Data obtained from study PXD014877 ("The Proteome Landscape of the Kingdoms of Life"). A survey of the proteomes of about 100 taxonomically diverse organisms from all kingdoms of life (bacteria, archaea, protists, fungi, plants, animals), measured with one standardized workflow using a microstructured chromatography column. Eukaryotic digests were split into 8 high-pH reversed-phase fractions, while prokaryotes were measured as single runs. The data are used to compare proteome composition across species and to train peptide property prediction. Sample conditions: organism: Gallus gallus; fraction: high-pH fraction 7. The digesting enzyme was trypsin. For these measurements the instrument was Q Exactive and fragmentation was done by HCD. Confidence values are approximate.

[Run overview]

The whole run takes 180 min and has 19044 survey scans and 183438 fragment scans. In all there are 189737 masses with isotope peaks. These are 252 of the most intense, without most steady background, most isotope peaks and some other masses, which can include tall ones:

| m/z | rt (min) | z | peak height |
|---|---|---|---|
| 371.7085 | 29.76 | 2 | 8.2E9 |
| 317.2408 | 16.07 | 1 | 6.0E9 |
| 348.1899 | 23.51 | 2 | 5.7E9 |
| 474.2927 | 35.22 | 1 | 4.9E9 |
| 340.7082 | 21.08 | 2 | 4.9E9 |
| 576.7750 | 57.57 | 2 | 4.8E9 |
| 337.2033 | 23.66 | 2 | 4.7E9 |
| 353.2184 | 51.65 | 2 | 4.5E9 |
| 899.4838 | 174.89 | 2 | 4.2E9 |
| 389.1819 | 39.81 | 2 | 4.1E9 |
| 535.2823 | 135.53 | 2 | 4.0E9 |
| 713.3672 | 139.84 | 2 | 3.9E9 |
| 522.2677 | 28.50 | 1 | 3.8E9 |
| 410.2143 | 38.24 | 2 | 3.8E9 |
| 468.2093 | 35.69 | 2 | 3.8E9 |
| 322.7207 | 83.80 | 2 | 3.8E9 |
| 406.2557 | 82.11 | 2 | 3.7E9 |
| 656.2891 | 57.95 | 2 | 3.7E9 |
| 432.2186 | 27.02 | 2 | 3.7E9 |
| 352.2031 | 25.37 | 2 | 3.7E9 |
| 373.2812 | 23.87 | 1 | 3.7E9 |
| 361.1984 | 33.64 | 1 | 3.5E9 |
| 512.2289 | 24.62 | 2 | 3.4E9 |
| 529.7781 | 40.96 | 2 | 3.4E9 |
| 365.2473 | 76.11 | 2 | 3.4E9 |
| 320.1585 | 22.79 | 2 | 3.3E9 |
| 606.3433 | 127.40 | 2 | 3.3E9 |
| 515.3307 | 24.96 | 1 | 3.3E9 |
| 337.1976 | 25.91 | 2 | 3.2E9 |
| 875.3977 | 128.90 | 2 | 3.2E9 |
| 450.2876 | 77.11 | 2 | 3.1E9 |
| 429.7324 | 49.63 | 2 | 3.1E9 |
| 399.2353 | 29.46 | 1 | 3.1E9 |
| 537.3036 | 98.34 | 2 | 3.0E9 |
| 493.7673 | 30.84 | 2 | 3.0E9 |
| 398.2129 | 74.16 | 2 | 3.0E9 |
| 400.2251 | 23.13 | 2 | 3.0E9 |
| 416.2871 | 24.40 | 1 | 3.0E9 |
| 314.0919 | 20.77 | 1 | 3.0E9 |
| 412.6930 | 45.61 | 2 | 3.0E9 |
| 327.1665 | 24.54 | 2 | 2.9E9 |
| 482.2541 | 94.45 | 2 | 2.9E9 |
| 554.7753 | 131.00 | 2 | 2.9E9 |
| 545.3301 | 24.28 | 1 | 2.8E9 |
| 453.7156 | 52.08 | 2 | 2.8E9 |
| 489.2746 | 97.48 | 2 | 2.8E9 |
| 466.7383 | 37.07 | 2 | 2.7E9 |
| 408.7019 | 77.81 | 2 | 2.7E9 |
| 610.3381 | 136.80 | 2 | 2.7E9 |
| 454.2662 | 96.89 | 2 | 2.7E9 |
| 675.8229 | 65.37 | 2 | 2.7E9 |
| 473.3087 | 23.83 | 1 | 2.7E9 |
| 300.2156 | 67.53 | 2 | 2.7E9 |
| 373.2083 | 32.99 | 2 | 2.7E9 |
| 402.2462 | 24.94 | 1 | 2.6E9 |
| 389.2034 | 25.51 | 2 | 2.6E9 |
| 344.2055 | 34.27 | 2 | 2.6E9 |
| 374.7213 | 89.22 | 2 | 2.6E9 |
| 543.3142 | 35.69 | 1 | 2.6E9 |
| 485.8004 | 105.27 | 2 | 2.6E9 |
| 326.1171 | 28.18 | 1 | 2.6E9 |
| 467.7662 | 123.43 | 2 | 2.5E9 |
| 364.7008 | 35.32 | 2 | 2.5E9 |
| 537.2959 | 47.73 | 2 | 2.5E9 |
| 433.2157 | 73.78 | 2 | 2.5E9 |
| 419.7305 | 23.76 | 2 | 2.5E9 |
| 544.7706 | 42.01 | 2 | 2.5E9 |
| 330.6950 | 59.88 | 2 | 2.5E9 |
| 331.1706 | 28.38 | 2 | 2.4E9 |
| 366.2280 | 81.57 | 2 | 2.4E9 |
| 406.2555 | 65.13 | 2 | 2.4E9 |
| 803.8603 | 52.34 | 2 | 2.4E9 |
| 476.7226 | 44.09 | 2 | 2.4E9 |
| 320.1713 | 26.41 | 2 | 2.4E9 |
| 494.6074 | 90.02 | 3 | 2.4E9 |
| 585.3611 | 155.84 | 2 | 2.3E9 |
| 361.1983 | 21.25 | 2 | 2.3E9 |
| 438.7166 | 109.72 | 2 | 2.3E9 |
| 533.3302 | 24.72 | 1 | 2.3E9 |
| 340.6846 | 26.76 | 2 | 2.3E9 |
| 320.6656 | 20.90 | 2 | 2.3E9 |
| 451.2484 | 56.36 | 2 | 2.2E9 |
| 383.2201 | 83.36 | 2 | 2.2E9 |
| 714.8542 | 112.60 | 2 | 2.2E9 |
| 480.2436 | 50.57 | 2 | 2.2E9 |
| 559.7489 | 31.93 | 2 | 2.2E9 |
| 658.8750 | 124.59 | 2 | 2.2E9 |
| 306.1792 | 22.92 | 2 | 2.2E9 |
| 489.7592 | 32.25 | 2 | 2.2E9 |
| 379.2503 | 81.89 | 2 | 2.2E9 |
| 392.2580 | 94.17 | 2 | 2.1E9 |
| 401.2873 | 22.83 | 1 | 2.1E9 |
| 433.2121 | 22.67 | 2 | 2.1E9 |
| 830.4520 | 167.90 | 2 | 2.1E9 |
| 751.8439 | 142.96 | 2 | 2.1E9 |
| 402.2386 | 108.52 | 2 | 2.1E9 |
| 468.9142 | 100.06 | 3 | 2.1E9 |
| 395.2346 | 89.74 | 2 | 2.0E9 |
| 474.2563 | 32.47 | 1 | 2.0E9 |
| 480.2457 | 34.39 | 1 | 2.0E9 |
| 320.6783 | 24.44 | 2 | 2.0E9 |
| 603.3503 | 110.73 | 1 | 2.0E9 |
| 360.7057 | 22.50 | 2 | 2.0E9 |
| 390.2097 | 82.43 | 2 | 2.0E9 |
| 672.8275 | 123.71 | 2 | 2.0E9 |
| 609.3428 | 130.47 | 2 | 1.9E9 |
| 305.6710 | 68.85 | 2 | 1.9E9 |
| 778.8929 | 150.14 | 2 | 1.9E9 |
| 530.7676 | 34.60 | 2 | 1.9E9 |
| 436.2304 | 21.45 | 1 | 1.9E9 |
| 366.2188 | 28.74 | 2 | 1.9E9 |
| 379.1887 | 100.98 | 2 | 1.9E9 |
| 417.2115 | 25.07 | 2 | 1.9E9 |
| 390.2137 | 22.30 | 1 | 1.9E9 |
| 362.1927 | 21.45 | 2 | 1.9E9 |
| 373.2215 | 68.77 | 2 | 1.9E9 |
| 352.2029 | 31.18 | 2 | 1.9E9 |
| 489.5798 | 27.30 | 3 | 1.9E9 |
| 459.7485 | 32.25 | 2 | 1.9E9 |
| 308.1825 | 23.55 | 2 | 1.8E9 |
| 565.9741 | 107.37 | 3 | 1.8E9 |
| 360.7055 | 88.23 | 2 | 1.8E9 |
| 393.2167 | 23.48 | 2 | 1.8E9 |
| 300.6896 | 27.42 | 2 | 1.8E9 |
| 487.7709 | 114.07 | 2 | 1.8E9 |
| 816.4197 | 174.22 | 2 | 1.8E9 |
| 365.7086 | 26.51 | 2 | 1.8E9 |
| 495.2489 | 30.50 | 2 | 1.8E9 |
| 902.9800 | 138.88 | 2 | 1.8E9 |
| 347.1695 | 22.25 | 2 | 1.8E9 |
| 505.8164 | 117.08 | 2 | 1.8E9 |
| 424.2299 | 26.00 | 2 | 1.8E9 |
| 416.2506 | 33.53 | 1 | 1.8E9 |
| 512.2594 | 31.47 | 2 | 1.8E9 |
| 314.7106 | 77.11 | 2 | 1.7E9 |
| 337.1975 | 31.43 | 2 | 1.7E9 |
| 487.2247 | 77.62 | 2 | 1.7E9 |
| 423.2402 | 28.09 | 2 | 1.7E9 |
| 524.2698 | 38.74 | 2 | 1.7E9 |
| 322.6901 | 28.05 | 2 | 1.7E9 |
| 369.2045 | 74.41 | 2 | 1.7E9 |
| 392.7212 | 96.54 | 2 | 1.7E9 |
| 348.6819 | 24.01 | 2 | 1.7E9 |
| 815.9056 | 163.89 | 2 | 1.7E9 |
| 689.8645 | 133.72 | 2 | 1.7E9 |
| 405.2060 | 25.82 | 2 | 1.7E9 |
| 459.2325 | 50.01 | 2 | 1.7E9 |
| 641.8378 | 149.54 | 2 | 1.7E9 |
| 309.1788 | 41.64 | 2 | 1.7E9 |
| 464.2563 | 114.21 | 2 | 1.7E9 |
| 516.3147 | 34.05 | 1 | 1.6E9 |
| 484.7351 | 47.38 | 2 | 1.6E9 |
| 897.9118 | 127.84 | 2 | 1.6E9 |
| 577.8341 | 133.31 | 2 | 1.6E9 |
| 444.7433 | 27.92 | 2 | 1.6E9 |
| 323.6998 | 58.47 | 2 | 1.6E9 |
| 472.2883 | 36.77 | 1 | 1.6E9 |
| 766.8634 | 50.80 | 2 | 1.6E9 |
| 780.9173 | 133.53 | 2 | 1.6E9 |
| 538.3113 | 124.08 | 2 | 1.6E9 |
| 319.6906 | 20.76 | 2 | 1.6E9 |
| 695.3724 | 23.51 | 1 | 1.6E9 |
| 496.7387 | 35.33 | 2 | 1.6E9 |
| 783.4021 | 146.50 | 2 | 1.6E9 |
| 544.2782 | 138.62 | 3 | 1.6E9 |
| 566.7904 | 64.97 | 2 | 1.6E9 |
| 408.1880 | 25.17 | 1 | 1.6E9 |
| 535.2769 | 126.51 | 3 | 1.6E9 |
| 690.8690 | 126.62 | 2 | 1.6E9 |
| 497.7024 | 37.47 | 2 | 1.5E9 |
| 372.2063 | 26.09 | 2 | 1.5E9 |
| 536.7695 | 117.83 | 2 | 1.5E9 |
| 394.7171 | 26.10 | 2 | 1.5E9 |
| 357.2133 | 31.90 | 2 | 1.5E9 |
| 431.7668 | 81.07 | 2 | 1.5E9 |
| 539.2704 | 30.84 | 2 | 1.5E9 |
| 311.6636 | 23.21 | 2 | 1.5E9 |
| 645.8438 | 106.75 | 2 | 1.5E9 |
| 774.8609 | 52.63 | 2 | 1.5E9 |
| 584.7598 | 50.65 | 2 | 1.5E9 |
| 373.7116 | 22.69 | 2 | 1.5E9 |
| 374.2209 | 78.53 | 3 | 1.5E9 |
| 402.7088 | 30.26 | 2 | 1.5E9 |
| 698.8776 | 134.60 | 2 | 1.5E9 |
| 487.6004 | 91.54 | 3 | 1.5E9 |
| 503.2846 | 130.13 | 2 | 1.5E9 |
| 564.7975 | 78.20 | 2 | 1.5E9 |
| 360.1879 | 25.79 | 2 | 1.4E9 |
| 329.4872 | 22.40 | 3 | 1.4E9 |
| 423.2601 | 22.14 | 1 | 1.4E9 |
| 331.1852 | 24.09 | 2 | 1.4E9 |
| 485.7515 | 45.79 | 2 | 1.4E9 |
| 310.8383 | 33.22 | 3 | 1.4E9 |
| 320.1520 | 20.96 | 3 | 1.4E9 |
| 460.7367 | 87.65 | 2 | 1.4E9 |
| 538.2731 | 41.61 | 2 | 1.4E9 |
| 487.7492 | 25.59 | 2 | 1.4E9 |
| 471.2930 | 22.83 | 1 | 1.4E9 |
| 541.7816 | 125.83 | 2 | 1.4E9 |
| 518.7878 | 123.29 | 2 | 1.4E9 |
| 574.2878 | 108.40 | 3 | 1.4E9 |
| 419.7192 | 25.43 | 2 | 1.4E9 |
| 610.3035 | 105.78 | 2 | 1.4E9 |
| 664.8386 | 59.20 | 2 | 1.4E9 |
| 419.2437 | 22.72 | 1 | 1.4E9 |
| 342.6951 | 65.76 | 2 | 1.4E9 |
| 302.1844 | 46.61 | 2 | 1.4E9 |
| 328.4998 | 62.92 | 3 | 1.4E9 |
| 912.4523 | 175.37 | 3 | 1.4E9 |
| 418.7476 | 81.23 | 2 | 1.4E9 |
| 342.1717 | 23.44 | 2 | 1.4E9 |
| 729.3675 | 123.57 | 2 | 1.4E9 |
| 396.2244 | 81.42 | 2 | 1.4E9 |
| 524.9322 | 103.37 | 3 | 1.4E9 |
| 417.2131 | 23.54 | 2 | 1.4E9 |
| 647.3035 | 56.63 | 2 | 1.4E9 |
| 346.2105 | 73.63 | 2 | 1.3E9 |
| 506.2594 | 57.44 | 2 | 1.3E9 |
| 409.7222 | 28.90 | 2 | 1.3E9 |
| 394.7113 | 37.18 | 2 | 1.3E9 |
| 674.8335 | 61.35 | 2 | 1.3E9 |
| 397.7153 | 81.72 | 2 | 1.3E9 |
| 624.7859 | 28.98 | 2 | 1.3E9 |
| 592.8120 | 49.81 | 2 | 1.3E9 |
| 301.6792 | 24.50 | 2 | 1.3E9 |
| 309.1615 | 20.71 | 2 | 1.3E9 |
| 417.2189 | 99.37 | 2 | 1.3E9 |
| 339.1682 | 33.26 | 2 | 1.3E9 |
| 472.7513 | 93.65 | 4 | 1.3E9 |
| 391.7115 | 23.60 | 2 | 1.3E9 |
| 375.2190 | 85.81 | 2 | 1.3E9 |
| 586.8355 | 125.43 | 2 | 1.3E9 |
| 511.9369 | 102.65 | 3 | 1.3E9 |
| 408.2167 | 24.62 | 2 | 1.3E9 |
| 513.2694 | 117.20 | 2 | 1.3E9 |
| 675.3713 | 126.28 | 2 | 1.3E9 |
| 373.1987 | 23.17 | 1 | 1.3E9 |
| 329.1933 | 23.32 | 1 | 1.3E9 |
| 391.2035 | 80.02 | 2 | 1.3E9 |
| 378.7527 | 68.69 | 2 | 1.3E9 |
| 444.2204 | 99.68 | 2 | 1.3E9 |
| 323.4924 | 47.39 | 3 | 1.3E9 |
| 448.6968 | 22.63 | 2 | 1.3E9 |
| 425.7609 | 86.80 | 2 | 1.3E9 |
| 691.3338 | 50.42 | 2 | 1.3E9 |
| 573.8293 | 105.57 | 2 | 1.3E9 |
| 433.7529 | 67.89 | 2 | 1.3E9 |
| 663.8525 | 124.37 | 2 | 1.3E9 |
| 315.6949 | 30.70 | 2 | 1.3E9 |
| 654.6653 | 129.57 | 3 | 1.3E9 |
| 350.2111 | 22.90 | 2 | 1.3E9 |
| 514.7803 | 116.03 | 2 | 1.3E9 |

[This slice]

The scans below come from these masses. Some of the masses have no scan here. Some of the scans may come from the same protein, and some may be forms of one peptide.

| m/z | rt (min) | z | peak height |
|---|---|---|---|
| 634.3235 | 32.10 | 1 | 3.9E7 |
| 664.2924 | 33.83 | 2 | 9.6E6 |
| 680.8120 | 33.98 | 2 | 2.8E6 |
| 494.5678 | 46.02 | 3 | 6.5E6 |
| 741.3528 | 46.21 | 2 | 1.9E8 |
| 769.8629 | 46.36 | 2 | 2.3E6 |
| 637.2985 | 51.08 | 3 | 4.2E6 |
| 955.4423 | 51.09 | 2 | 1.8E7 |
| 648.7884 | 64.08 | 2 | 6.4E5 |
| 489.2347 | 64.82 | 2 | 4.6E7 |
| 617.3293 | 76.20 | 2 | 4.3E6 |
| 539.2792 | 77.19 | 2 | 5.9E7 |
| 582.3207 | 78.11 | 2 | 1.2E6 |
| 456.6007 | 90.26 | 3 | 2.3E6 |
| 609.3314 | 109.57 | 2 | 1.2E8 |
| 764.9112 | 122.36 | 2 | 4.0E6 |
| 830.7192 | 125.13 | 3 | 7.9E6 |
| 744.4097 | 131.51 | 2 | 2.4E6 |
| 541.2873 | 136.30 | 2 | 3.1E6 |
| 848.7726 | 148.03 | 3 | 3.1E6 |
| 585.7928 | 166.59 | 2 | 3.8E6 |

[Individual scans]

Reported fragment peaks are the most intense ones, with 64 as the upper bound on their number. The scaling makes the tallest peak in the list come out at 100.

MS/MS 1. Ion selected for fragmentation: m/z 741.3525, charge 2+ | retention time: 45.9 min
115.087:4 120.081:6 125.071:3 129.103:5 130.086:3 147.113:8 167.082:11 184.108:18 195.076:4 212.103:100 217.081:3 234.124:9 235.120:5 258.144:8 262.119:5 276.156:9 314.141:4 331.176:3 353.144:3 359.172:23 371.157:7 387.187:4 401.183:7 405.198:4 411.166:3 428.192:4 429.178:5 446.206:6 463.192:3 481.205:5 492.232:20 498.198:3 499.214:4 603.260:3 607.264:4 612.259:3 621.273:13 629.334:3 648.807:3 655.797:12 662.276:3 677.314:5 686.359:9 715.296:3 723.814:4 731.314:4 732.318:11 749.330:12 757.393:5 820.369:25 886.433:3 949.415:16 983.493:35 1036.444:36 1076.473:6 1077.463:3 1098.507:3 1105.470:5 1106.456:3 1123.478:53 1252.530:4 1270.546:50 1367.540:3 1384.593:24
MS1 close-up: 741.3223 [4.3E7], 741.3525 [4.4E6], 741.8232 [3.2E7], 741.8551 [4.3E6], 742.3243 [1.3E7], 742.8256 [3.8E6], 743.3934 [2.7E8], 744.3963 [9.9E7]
Peak annotations: 481.205: b6-H2O | 499.214: b6 | 629.334: y7 | 648.807: y14++ | 677.314: y15++ | 686.359: y8 | 757.393: y9 | 886.433: y10 | 983.493: y11 | 1098.507: y12
Call: GAGPTDPEAGPTAGAGR
Reliability: highly likely
Other candidates: none
Protein: Apoptotic chromatin condensation inducer 1 (ACIN1, A0A8V0XM45)

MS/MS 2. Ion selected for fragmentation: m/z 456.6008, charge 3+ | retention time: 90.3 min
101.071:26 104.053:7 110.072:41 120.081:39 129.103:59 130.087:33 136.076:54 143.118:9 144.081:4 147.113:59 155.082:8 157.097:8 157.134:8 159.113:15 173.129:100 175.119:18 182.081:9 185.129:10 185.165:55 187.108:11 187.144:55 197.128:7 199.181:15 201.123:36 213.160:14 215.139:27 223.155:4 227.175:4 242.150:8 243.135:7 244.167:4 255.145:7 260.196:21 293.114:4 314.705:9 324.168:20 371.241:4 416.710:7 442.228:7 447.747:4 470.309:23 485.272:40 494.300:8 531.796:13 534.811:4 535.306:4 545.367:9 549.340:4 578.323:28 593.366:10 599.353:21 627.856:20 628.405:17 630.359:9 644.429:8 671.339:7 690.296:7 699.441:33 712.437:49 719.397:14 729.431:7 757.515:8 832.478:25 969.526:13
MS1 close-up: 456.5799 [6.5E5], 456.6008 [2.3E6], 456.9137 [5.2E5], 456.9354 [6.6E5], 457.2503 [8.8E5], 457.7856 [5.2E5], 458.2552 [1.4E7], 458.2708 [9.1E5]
Peak annotations: 101.071: Imm-Q | 110.072: Imm-H | 129.103: y1-H2O | 130.087: y1-NH3 | 147.113: y1 | 185.165: a2 | 213.160: b2 | 260.196: y2 | 324.168: int. SVH | 485.272: y8++ | 534.811: y9++ | 578.323: y10++ | 627.856: y11++ | 719.397: y6 | 832.478: y7
Call: IVSVHLQETTLK
Reliability: almost certain
Other candidates: none
Protein: Holocarboxylase synthetase (HLCS, A0A8V0YIG6)

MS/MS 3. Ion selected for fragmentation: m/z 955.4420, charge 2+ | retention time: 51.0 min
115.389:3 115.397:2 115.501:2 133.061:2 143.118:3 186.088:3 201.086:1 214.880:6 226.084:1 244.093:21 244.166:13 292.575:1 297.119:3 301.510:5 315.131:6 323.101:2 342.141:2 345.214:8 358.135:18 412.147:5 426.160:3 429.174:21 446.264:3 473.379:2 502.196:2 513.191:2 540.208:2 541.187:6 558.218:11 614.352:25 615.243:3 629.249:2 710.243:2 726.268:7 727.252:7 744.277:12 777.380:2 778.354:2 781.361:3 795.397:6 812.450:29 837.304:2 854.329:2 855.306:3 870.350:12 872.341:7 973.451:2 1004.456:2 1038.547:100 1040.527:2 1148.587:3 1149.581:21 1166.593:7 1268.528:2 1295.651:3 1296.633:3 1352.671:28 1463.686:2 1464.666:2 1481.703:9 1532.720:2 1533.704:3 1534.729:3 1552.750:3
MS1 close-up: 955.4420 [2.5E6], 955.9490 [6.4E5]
Peak annotations: 186.088: int. NA | 201.086: int. AE | 226.084: b2-H2O | 244.093: b2 | 244.166: y2 | 297.119: int. NAE-H2O | 315.131: int. NAE | 345.214: y3 | 358.135: b3 | 412.147: b4-NH3 | 429.174: b4 | 446.264: y4 | 540.208: b5-H2O | 541.187: b5-NH3 | 558.218: b5 | 614.352: y6 | 615.243: b6 | 726.268: b7-H2O | 727.252: b7-NH3 | 744.277: b7 | 812.450: y8 | 854.329: b8-H2O | 855.306: b8-NH3 | 872.341: b8 | 1038.547: y10 | 1148.587: y11-H2O | 1149.581: y11-NH3 | 1295.651: y12 | 1352.671: y13 | 1481.703: y14 | 1534.729: y15-H2O | 1552.750: y15
Call: DQNAEGEQPEPTPATTPK
Reliability: almost certain
Other candidates: none
Protein: Apoptotic chromatin condensation inducer 1 (ACIN1, A0A8V0XM45)

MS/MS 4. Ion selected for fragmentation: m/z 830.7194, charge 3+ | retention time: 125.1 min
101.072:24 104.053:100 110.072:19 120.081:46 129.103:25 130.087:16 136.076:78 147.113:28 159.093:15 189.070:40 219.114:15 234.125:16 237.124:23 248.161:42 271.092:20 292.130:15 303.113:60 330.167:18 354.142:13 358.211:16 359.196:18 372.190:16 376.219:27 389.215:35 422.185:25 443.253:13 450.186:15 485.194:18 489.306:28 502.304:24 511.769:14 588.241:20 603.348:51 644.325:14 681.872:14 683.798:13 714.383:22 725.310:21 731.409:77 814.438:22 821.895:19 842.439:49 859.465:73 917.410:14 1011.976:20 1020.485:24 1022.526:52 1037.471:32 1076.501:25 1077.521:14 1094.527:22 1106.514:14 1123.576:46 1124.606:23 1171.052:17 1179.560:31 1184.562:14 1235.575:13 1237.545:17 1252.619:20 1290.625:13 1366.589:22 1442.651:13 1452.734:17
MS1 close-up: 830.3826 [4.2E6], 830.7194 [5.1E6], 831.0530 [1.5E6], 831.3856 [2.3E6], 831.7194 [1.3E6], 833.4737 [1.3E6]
Peak annotations: 101.072: Imm-Q | 104.053: Imm-M | 110.072: Imm-H | 120.081: Imm-F | 129.103: y1-H2O | 130.087: y1-NH3 | 136.076: Imm-Y | 147.113: y1 | 189.070: b2 | 248.161: y2 | 292.130: int. YQ | 303.113: b3 | 330.167: int. SLE | 354.142: int. SEH | 358.211: y3-H2O | 359.196: y3-NH3 | 376.219: y3 | 422.185: a4 | 450.186: b4 | 489.306: y4 | 511.769: y8++ | 603.348: y5 | 683.798: b12++ | 714.383: y6-NH3 | 725.310: b13-H2O++ | 731.409: y6 | 842.439: y7-NH3 | 859.465: y7 | 1011.976: y17-NH3++ | 1020.485: y17++ | 1022.526: y8 | 1123.576: y9 | 1171.052: y20-NH3++ | 1179.560: y20++ | 1237.545: b11 | 1252.619: y10 | 1366.589: b12 | 1452.734: y12
Call: MGNFSSEHFSLETYQQNLQTK selected as M+1
Reliability: almost certain
Other candidates: none
Protein: Holocarboxylase synthetase (HLCS, A0A8V0YIG6)

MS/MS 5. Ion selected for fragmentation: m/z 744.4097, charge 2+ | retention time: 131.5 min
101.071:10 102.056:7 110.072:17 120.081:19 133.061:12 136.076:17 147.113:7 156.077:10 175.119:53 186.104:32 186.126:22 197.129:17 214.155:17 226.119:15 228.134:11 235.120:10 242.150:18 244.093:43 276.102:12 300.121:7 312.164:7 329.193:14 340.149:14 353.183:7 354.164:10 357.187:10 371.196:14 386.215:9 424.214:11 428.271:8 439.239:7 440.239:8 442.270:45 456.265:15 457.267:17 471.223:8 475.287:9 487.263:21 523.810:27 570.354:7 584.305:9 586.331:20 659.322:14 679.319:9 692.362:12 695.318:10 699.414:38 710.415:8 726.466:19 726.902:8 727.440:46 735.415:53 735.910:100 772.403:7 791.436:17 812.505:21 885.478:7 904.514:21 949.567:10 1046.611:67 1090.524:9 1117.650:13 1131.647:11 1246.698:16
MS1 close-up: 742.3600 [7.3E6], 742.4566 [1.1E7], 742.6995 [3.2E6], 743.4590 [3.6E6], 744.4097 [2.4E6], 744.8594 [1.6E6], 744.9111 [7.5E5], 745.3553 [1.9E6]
Peak annotations: 101.071: Imm-Q | 136.076: Imm-Y | 147.113: y1 | 244.093: b2 | 340.149: b3-NH3 | 442.270: y4 | 471.223: b4 | 584.305: b5 | 692.362: y6 | 735.415: precursor-H2O++ | 791.436: y7 | 904.514: y8 | 1131.647: y10
Call: DQLNIIVSYPPTK
Reliability: almost certain
Other candidates: none
Protein: Phosphatidylinositol 3-kinase catalytic subunit type 3 (PIK3C3, A0A3Q2UDQ7)

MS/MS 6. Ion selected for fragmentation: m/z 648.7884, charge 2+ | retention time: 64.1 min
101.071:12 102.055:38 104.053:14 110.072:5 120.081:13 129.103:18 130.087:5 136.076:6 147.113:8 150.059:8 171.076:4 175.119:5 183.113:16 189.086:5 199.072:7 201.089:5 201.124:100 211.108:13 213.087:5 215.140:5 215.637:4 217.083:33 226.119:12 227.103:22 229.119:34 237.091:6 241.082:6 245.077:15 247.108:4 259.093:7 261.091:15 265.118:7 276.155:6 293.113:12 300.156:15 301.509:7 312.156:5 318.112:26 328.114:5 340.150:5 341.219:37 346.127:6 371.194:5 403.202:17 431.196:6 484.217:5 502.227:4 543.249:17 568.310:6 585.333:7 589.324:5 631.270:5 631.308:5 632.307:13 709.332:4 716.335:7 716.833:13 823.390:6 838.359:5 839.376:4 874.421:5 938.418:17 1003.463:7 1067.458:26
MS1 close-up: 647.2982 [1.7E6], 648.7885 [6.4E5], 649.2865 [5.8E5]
Peak annotations: 102.055: Imm-E | 104.053: Imm-M | 129.103: y1-H2O | 130.087: y1-NH3 | 147.113: y1 | 201.124: a2 | 211.108: b2-H2O | 229.119: b2 | 276.155: y2 | 340.150: b3-H2O | 589.324: y5 | 823.390: y7 | 874.421: y8-CH4SO | 938.418: y8 | 1003.463: y9-CH4SO | 1067.458: y9
Call: DLEDSM[+15.9949]ALEEK selected as M+1
Reliability: almost certain
Other candidates: none
Protein: TBC1 domain family member 2B (TBC1D2B, A0A8V0ZS67)

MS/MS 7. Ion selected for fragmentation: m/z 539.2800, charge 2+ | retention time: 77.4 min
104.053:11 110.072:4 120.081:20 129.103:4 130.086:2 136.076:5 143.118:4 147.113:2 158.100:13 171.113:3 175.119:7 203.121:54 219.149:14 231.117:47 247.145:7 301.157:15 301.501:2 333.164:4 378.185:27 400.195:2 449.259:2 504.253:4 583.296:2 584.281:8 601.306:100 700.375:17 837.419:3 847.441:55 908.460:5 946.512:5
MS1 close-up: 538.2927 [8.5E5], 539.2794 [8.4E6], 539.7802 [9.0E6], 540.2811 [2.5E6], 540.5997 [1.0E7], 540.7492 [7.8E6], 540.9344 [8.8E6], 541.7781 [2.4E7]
Peak annotations: 104.053: Imm-M | 120.081: Imm-F | 175.119: y1 | 203.121: a2 | 219.149: int. VF-CO | 231.117: b2 | 247.145: int. VF | 301.157: y5++ | 378.185: b3 | 400.195: y3-NH3 | 504.253: y4 | 583.296: y5-H2O | 584.281: y5-NH3 | 601.306: y5 | 700.375: y6 | 847.441: y7 | 946.512: y8
Call: MVFVPSNQR
Reliability: almost certain
Other candidates: none
Protein: Estradiol 17-beta-dehydrogenase 11 (HSD17B13, A0A8V0XK46)

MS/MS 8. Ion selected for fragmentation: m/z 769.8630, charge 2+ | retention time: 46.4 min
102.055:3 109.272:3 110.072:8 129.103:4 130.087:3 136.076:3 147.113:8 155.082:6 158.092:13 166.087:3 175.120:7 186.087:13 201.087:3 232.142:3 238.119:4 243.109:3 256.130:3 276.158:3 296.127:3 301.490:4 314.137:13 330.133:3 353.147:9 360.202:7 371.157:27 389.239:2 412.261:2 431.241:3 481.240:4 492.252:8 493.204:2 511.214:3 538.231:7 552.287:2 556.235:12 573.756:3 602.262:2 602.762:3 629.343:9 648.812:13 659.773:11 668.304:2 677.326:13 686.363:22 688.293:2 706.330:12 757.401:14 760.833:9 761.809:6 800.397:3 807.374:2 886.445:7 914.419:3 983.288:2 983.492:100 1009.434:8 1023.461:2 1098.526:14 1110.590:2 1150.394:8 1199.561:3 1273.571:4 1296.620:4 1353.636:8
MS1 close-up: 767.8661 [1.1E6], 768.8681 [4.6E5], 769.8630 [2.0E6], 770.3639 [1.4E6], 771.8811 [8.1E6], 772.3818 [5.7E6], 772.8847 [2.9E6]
Relative to scan 1, the neutral mass is about 57.02 Da heavier. Shared peaks include that scan's y7, y8, y9, y10, y11, y12, y14++ and y15++. Shifted by that mass: scan 1's b6 to 556.235.
Peak annotations: 102.055: Imm-E | 155.082: int. GP | 158.092: a2 | 175.120: y1 | 186.087: b2 | 201.087: int. EA | 232.142: y2 | 238.119: int. GPT-H2O | 243.109: b3 | 256.130: int. GPT | 296.127: int. PTD-H2O | 314.137: int. PTD | 360.202: y4 | 371.157: int. GPTD | 431.241: y5 | 492.252: y11++ | 538.231: b6-H2O | 556.235: b6 | 629.343: y7 | 648.812: y14++ | 677.326: y15++ | 686.363: y8 | 757.401: y9 | 886.445: y10 | 983.492: y11 | 1098.526: y12 | 1199.561: y13 | 1296.620: y14 | 1353.636: y15
Call: [+57.0215]-GAGPTDPEAGPTAGAGR
Reliability: more likely than not
Other candidates: none
Protein: Apoptotic chromatin condensation inducer 1 (ACIN1, A0A8V0XM45), if the peptide is right

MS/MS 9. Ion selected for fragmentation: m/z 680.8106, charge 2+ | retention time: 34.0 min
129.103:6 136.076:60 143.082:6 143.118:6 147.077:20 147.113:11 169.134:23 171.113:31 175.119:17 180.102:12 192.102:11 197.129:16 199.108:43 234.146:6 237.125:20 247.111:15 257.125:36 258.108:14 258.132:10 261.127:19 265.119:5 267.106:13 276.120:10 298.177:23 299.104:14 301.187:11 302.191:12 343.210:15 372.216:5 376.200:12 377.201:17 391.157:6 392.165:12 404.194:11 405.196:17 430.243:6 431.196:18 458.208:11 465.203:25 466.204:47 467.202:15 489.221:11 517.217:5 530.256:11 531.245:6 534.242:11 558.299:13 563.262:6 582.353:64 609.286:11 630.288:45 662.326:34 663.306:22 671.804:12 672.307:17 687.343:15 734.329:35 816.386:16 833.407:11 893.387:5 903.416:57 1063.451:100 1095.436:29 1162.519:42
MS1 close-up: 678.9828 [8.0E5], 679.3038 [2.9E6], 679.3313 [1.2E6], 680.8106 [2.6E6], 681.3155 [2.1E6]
Peak annotations: 171.113: a2 | 175.119: y1 | 199.108: b2 | 298.177: b3 | 343.210: y3 | 430.243: y4 | 458.208: b4 | 558.299: y5 | 630.288: y11++ | 671.804: precursor-H2O++ | 672.307: precursor-H2O++ iso1 | 687.343: y6 | 816.386: y7 | 903.416: y8 | 1063.451: y9 | 1162.519: y10
Call: TPVC[+57.0215]SEEQSPAR
Reliability: almost certain
Other candidates: none
Protein: TBC1 domain family member 2B (TBC1D2B, A0A8V0ZS67)

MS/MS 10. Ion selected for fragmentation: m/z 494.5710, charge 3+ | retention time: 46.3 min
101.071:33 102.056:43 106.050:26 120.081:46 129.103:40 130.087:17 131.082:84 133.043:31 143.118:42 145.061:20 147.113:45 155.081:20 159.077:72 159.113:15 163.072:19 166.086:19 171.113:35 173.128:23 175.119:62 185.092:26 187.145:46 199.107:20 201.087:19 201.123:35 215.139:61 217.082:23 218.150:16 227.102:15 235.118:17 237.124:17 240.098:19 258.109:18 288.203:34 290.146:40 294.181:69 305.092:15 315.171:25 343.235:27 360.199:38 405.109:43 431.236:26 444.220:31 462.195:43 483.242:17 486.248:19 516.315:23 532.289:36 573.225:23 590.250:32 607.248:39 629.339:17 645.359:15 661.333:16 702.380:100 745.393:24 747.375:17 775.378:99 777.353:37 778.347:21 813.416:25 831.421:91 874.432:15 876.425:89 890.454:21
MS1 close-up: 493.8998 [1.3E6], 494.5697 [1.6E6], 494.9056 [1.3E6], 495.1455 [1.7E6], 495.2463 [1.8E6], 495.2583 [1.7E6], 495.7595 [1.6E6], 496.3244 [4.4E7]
Peak annotations: 101.071: a2 | 102.056: Imm-E | 175.119: y1 | 315.171: y7++ | 360.199: y4 | 431.236: y5 | 483.242: y11-H2O++ | 532.289: y6 | 629.339: y7 | 778.347: b9-H2O
Call: GAGPTDPEAGPTAGAGR
Reliability: highly likely
Other candidates: none
Protein: Apoptotic chromatin condensation inducer 1 (ACIN1, A0A8V0XM45)

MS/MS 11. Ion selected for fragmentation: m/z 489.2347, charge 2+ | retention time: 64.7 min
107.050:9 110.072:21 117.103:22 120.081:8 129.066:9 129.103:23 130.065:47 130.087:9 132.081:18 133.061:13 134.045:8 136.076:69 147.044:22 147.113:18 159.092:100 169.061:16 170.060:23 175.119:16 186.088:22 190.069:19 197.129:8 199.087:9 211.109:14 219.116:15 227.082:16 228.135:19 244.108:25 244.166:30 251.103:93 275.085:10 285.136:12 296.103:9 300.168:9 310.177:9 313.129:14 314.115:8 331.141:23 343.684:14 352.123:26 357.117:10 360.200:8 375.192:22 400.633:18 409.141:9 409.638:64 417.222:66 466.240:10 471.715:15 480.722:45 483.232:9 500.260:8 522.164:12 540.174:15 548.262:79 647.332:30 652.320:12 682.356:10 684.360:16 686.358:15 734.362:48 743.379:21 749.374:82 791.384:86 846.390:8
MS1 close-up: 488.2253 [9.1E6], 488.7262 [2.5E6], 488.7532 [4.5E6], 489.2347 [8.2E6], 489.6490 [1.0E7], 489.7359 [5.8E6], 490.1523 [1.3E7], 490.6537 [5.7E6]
Peak annotations: 159.092: Imm-W | 175.119: y1 | 186.088: int. GGA | 244.108: b2 | 313.129: b3-H2O | 331.141: b3 | 360.200: y4 | 417.222: y5 | 480.722: precursor-NH3++ | 548.262: y6 | 647.332: y7 | 734.362: y8 | 791.384: y9
Call: WGSVMGGAGR
Reliability: almost certain
Other candidates: none
Protein: Apoptotic chromatin condensation inducer 1 (ACIN1, A0A8V0XM45)

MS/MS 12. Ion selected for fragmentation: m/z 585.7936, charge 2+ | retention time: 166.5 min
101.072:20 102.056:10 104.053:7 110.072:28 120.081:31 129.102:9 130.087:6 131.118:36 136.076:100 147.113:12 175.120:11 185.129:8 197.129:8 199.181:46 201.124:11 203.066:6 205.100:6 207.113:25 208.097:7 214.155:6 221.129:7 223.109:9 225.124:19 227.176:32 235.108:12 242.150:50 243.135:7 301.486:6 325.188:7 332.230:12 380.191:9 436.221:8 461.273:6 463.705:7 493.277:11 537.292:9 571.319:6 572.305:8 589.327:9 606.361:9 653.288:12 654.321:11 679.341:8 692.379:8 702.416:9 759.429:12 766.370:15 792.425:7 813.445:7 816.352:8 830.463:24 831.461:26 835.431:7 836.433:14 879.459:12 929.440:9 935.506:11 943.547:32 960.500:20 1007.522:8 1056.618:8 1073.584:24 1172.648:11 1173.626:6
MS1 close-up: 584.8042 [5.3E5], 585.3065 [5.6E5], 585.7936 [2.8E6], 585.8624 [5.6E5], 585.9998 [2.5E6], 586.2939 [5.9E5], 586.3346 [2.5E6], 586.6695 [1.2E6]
Peak annotations: none made
Call: no confident match

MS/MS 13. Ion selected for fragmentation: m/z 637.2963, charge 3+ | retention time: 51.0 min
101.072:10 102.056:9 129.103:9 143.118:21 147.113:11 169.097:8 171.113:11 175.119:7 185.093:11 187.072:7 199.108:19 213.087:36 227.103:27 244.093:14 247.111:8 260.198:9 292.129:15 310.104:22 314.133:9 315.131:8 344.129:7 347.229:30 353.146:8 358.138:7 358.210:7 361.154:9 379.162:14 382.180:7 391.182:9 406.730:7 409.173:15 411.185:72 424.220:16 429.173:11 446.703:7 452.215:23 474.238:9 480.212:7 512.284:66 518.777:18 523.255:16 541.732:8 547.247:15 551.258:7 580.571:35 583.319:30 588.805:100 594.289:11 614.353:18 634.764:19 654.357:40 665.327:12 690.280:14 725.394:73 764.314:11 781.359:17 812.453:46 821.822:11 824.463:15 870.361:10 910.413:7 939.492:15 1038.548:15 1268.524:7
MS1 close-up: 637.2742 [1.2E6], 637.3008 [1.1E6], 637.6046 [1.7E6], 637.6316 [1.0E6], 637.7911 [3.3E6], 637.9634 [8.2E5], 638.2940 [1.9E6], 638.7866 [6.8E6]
Same neutral mass as scan 3, at another charge and at about the same time. Recurring here: scan 3's b2, b3, b4, y6, y8 and y10.
Peak annotations: 101.072: Imm-Q | 102.056: Imm-E | 129.103: y1-H2O | 147.113: y1 | 244.093: b2 | 358.138: b3 | 406.730: y8++ | 429.173: b4 | 614.353: y6 | 812.453: y8 | 1038.548: y10
Call: DQNAEGEQPEPTPATTPK
Reliability: highly likely
Other candidates: none
Protein: Apoptotic chromatin condensation inducer 1 (ACIN1, A0A8V0XM45)

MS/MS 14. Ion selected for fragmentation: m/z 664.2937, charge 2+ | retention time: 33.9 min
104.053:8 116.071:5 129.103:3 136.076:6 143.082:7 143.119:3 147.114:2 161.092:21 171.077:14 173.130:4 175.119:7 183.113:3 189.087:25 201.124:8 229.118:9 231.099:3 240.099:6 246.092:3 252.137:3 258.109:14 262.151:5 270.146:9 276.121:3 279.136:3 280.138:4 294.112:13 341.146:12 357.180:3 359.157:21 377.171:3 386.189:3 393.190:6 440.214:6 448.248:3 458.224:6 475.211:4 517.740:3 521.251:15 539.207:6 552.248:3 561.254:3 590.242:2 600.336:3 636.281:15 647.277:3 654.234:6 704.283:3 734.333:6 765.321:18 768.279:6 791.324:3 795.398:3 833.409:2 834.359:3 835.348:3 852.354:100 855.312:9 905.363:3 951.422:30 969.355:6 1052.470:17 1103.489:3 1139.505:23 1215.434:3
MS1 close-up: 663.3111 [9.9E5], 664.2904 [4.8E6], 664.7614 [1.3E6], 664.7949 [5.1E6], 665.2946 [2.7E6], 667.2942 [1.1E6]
Peak annotations: 104.053: Imm-M | 161.092: a2 | 171.077: b2-H2O | 173.130: int. TV-CO | 175.119: y1 | 183.113: int. TV-H2O | 189.087: b2 | 201.124: int. TV | 258.109: b3-H2O | 262.151: y2 | 276.121: b3 | 359.157: b4-H2O | 377.171: b4 | 393.190: y3 | 458.224: b5-H2O | 521.251: y4 | 561.254: y10-H2O++ | 636.281: y5 | 765.321: y6 | 852.354: y7 | 951.422: y8 | 1052.470: y9 | 1139.505: y10
Call: TSSTVSEDQMSR
Reliability: almost certain
Other candidates: none
Protein: Phosphatidylinositol 3-kinase catalytic subunit type 3 (PIK3C3, A0A3Q2UDQ7)

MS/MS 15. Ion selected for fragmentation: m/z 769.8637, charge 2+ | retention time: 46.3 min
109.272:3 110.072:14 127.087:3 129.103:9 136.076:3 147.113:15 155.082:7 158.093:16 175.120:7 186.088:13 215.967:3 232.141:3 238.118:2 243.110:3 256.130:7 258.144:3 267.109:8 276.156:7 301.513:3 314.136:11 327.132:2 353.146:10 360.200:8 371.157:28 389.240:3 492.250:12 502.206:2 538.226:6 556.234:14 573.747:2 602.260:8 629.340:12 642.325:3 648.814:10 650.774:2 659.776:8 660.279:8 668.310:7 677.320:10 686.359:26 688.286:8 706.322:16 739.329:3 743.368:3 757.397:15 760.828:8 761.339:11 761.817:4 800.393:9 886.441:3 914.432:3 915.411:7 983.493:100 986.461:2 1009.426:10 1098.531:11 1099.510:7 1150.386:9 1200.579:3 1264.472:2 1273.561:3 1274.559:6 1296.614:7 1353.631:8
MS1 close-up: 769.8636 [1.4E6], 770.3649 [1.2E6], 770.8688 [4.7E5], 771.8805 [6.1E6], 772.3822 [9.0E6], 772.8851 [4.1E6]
Against scan 10, the neutral mass is about 57.02 Da heavier. Shared peaks include that scan's y1, y4 and y7.
Peak annotations: 127.087: int. GP-CO | 155.082: int. GP | 158.093: a2 | 175.120: y1 | 186.088: b2 | 232.141: y2 | 238.118: int. GPT-H2O | 243.110: b3 | 256.130: int. GPT | 314.136: int. PTD | 360.200: y4 | 371.157: int. GPTD | 492.250: y11++ | 538.226: b6-H2O | 556.234: b6 | 629.340: y7 | 648.814: y14++ | 677.320: y15++ | 686.359: y8 | 757.397: y9 | 886.441: y10 | 983.493: y11 | 1098.531: y12 | 1296.614: y14 | 1353.631: y15
Call: [+57.0215]-GAGPTDPEAGPTAGAGR
Reliability: more likely than not
Other candidates: none
Protein: Apoptotic chromatin condensation inducer 1 (ACIN1, A0A8V0XM45), if the peptide is right

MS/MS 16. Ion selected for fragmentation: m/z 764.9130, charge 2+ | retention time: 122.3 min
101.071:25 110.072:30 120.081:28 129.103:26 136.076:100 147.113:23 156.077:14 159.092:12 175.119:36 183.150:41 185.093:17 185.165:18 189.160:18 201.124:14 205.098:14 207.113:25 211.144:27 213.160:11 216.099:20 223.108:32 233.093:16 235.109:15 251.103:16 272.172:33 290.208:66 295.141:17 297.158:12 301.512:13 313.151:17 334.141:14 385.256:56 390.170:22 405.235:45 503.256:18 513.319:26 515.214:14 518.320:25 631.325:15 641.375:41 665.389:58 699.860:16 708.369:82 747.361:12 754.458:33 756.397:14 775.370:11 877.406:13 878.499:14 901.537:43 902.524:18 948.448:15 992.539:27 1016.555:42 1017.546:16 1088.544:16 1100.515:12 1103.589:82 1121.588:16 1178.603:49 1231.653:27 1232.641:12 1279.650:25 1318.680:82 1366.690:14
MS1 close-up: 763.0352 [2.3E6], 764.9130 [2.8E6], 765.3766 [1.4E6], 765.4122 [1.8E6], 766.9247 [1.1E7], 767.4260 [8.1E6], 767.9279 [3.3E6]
Peak annotations: 101.071: Imm-Q | 120.081: Imm-F | 175.119: y1 | 183.150: a2 | 211.144: b2 | 295.141: int. PSQ-H2O | 313.151: int. PSQ | 385.256: y3 | 513.319: y4 | 515.214: int. PSQSD | 641.375: y5 | 699.860: y12-NH3++ | 708.369: y12++ | 754.458: y6 | 756.397: precursor-NH3++ | 775.370: b7 | 901.537: y7 | 1016.555: y8 | 1103.589: y9 | 1231.653: y10 | 1318.680: y11
Call: LPSQSDFLQQPLR
Reliability: almost certain
Other candidates: none
Protein: Caprin-2 (CAPRIN2, A0A8V0YDW5)

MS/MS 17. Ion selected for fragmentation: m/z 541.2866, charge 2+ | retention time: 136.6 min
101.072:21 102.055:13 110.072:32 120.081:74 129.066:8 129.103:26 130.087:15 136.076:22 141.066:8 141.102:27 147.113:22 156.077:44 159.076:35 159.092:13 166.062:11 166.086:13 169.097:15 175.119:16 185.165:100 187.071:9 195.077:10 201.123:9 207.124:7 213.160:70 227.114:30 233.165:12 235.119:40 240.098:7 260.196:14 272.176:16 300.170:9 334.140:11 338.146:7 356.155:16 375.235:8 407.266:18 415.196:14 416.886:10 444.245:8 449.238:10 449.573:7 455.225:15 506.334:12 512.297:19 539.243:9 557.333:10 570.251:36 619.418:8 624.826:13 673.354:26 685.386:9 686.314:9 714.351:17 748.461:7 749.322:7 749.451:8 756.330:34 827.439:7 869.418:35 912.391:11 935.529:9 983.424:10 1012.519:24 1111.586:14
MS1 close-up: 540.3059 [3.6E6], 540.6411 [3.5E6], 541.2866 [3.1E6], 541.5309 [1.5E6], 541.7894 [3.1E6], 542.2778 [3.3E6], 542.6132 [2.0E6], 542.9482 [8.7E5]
Peak annotations: 102.055: Imm-E | 110.072: Imm-H | 156.077: y1 | 159.092: Imm-W | 185.165: a2 | 213.160: b2 | 227.114: y2 | 338.146: y3-H2O | 356.155: y3 | 415.196: int. LWD | 455.225: y4 | 570.251: y5 | 756.330: y6 | 869.418: y7
Call: LVLWDVEAH
Reliability: almost certain
Other candidates: none
Protein: Estradiol 17-beta-dehydrogenase 11 (HSD17B13, A0A8V0XK46)

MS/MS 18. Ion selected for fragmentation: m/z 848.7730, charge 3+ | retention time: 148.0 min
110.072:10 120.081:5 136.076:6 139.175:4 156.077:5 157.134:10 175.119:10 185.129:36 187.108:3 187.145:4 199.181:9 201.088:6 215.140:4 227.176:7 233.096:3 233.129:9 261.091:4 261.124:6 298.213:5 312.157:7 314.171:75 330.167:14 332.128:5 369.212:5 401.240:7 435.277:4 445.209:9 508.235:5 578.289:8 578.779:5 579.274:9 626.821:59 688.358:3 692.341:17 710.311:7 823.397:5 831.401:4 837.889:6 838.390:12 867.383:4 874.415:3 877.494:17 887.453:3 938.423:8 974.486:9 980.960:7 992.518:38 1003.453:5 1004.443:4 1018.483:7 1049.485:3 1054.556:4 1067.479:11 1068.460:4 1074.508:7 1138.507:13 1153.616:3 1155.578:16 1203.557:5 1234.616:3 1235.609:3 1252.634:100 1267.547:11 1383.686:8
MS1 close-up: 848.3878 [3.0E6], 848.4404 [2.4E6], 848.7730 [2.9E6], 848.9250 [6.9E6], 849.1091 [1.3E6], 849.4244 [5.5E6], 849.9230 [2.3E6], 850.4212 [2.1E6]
Peak annotations: 110.072: Imm-H | 120.081: Imm-F | 199.181: a2 | 227.176: b2 | 688.358: y6 | 887.453: y8 | 974.486: y9 | 1054.556: b9 | 1153.616: b10
Call: LLETEHIAFVTESVSAQADNLQK selected as M+1
Reliability: about even
Other candidates: none
Protein: Holocarboxylase synthetase (HLCS, A0A8V0YIG6), if the peptide is right

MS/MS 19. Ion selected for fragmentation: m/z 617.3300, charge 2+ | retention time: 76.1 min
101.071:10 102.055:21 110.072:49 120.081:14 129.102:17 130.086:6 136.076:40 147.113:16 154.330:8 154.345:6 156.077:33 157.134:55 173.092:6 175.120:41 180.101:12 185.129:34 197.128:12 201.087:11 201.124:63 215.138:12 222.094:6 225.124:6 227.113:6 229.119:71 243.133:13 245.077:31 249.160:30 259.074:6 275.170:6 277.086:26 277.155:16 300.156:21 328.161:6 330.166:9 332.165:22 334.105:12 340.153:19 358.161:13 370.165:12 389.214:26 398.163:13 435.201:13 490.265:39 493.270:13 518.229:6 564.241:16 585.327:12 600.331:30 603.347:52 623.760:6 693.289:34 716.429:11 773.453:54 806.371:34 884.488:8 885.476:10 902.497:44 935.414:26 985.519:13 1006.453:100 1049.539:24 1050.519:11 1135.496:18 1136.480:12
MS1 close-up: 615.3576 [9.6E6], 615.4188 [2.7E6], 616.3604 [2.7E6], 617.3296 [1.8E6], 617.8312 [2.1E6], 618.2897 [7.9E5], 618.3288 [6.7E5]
Peak annotations: 101.071: Imm-Q | 102.055: Imm-E | 129.102: y1-H2O | 130.086: y1-NH3 | 147.113: y1 | 157.134: a2 | 185.129: b2 | 275.170: y2 | 300.156: int. EGI | 332.165: b3 | 334.105: int. M[+15.9949]EG | 389.214: y3 | 490.265: y4 | 518.229: b5 | 585.327: precursor-CH4SO++ | 603.347: y5 | 716.429: y6 | 773.453: y7 | 884.488: y8-H2O | 885.476: y8-NH3 | 902.497: y8 | 1049.539: y9
Call: ALM[+15.9949]EGILTNQK
Reliability: almost certain
Other candidates: none
Protein: Estradiol 17-beta-dehydrogenase 11 (HSD17B13, A0A8V0XK46)

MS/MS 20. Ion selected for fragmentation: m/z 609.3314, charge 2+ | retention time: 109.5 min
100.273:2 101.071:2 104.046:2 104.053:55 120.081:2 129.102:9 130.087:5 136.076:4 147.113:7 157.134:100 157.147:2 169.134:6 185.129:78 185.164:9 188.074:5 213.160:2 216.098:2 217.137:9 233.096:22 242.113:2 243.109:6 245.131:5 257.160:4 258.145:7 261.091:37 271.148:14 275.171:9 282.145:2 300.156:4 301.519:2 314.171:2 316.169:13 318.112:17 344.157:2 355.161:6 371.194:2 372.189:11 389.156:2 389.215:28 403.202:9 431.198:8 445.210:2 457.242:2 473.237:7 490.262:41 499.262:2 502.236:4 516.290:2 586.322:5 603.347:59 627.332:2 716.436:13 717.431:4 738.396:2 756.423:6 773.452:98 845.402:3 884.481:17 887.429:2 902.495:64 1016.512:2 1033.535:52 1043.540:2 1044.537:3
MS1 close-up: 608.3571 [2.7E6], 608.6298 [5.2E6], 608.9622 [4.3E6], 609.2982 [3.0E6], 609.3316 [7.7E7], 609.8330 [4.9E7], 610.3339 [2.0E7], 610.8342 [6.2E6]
Relative to scan 19, this peptide measures about 16.00 Da lighter. The peaks in common include that scan's y1, y2, y3, y4, y5, y6, y7 and y8. Shifted by that mass: that scan's b3 to 316.169, b5 to 502.236, y9 to 1033.535.
Peak annotations: 101.071: Imm-Q | 104.053: Imm-M | 129.102: y1-H2O | 130.087: y1-NH3 | 147.113: y1 | 157.134: a2 | 185.129: b2 | 216.098: int. TN | 217.137: int. LM-CO | 233.096: int. ME-CO | 243.109: int. NQ | 245.131: int. LM | 257.160: y2-H2O | 258.145: y2-NH3 | 261.091: int. ME | 275.171: y2 | 282.145: int. EGI-H2O | 300.156: int. EGI | 316.169: b3 | 318.112: int. MEG | 344.157: int. TNQ | 372.189: y3-NH3 | 389.215: y3 | 431.198: int. LMEG | 445.210: b4 | 457.242: int. LTNQ | 473.237: y4-NH3 | 490.262: y4 | 502.236: b5 | 586.322: y5-NH3 | 603.347: y5 | 716.436: y6 | 756.423: y7-NH3 | 773.452: y7 | 884.481: y8-H2O | 902.495: y8 | 1016.512: y9-NH3 | 1033.535: y9
Call: ALMEGILTNQK
Reliability: almost certain
Other candidates: none
Protein: Estradiol 17-beta-dehydrogenase 11 (HSD17B13, A0A8V0XK46)

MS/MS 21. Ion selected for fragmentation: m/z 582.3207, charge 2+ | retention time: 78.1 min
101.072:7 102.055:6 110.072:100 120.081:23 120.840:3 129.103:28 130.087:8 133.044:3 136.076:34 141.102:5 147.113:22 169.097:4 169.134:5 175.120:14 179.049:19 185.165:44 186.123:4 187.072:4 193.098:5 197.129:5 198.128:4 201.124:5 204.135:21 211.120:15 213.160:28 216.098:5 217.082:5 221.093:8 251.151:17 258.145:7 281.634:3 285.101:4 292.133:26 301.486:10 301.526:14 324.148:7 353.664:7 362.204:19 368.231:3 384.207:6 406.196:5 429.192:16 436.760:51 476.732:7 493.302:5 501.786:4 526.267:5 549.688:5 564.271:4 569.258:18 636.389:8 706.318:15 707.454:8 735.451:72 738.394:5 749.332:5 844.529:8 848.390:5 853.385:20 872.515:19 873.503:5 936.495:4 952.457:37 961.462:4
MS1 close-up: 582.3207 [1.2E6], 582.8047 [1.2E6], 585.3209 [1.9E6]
Peak annotations: 110.072: Imm-H | 133.044: Imm-C(cam) | 179.049: y1 | 211.120: b2-NH3 | 292.133: y2 | 368.231: b7++ | 429.192: y3 | 436.760: b8++ | 493.302: b9++ | 636.389: b6 | 707.454: a7 | 735.451: b7 | 738.394: y6 | 872.515: b8 | 936.495: y8
Call: ARPTPIVHLC[+57.0215]
Reliability: almost certain
Other candidates: none
Protein: Apoptotic chromatin condensation inducer 1 (ACIN1, A0A8V0XM45)

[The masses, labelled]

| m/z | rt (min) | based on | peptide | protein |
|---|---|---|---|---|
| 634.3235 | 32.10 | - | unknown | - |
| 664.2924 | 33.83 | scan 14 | TSSTVSEDQMSR | PIK3C3 |
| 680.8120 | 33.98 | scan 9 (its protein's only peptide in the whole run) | TPVC[+57.0215]SEEQSPAR | TBC1D2B (rests on one peptide) |
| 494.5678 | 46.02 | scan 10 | GAGPTDPEAGPTAGAGR | ACIN1 |
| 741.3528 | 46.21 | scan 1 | GAGPTDPEAGPTAGAGR | ACIN1 |
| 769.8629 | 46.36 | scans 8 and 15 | [+57.0215]-GAGPTDPEAGPTAGAGR (uncertain) | ACIN1, if the peptide is right |
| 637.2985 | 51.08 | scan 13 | DQNAEGEQPEPTPATTPK | ACIN1 |
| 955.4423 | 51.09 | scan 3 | DQNAEGEQPEPTPATTPK | ACIN1 |
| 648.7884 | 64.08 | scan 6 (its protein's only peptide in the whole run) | DLEDSM[+15.9949]ALEEK selected as M+1 | TBC1D2B (rests on one peptide) |
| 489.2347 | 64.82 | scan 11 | WGSVMGGAGR | ACIN1 |
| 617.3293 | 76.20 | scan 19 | ALM[+15.9949]EGILTNQK | HSD17B13 |
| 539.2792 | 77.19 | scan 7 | MVFVPSNQR | HSD17B13 |
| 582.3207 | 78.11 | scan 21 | ARPTPIVHLC[+57.0215] | ACIN1 |
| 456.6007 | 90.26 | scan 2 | IVSVHLQETTLK | HLCS |
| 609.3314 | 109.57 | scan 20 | ALMEGILTNQK | HSD17B13 |
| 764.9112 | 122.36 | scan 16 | LPSQSDFLQQPLR | CAPRIN2 |
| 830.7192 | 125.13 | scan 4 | MGNFSSEHFSLETYQQNLQTK selected as M+1 | HLCS |
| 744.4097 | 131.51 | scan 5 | DQLNIIVSYPPTK | PIK3C3 |
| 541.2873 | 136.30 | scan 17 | LVLWDVEAH | HSD17B13 |
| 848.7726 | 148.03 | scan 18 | LLETEHIAFVTESVSAQADNLQK selected as M+1 (uncertain) | HLCS, if the peptide is right |
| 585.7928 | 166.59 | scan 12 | unknown | - |

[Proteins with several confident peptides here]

- Scans 1, 3, 10, 11, 13 and 21: 4 peptides of Apoptotic chromatin condensation inducer 1 (ACIN1, A0A8V0XM45). These scans cover residues 395-412, 447-463, 467-476 and 636-645 of its 983 residues. Scans 8 and 15 may belong here too.
- Scans 2 and 4: 2 peptides of Holocarboxylase synthetase (HLCS, A0A8V0YIG6). These scans cover residues 181-192 and 619-639 of its 901 residues. Scan 18 may belong here too.
- Scans 5 and 14: 2 peptides of Phosphatidylinositol 3-kinase catalytic subunit type 3 (PIK3C3, A0A3Q2UDQ7). These scans cover residues 163-174 and 324-336 of its 944 residues.
- Scans 6 and 9: 2 peptides of TBC1 domain family member 2B (TBC1D2B, A0A8V0ZS67). These scans cover residues 248-258 and 535-546 of its 947 residues.
- Scans 7, 17, 19 and 20: 3 peptides of Estradiol 17-beta-dehydrogenase 11 (HSD17B13, A0A8V0XK46). These scans cover residues 63-71 and 291-310 of its 345 residues.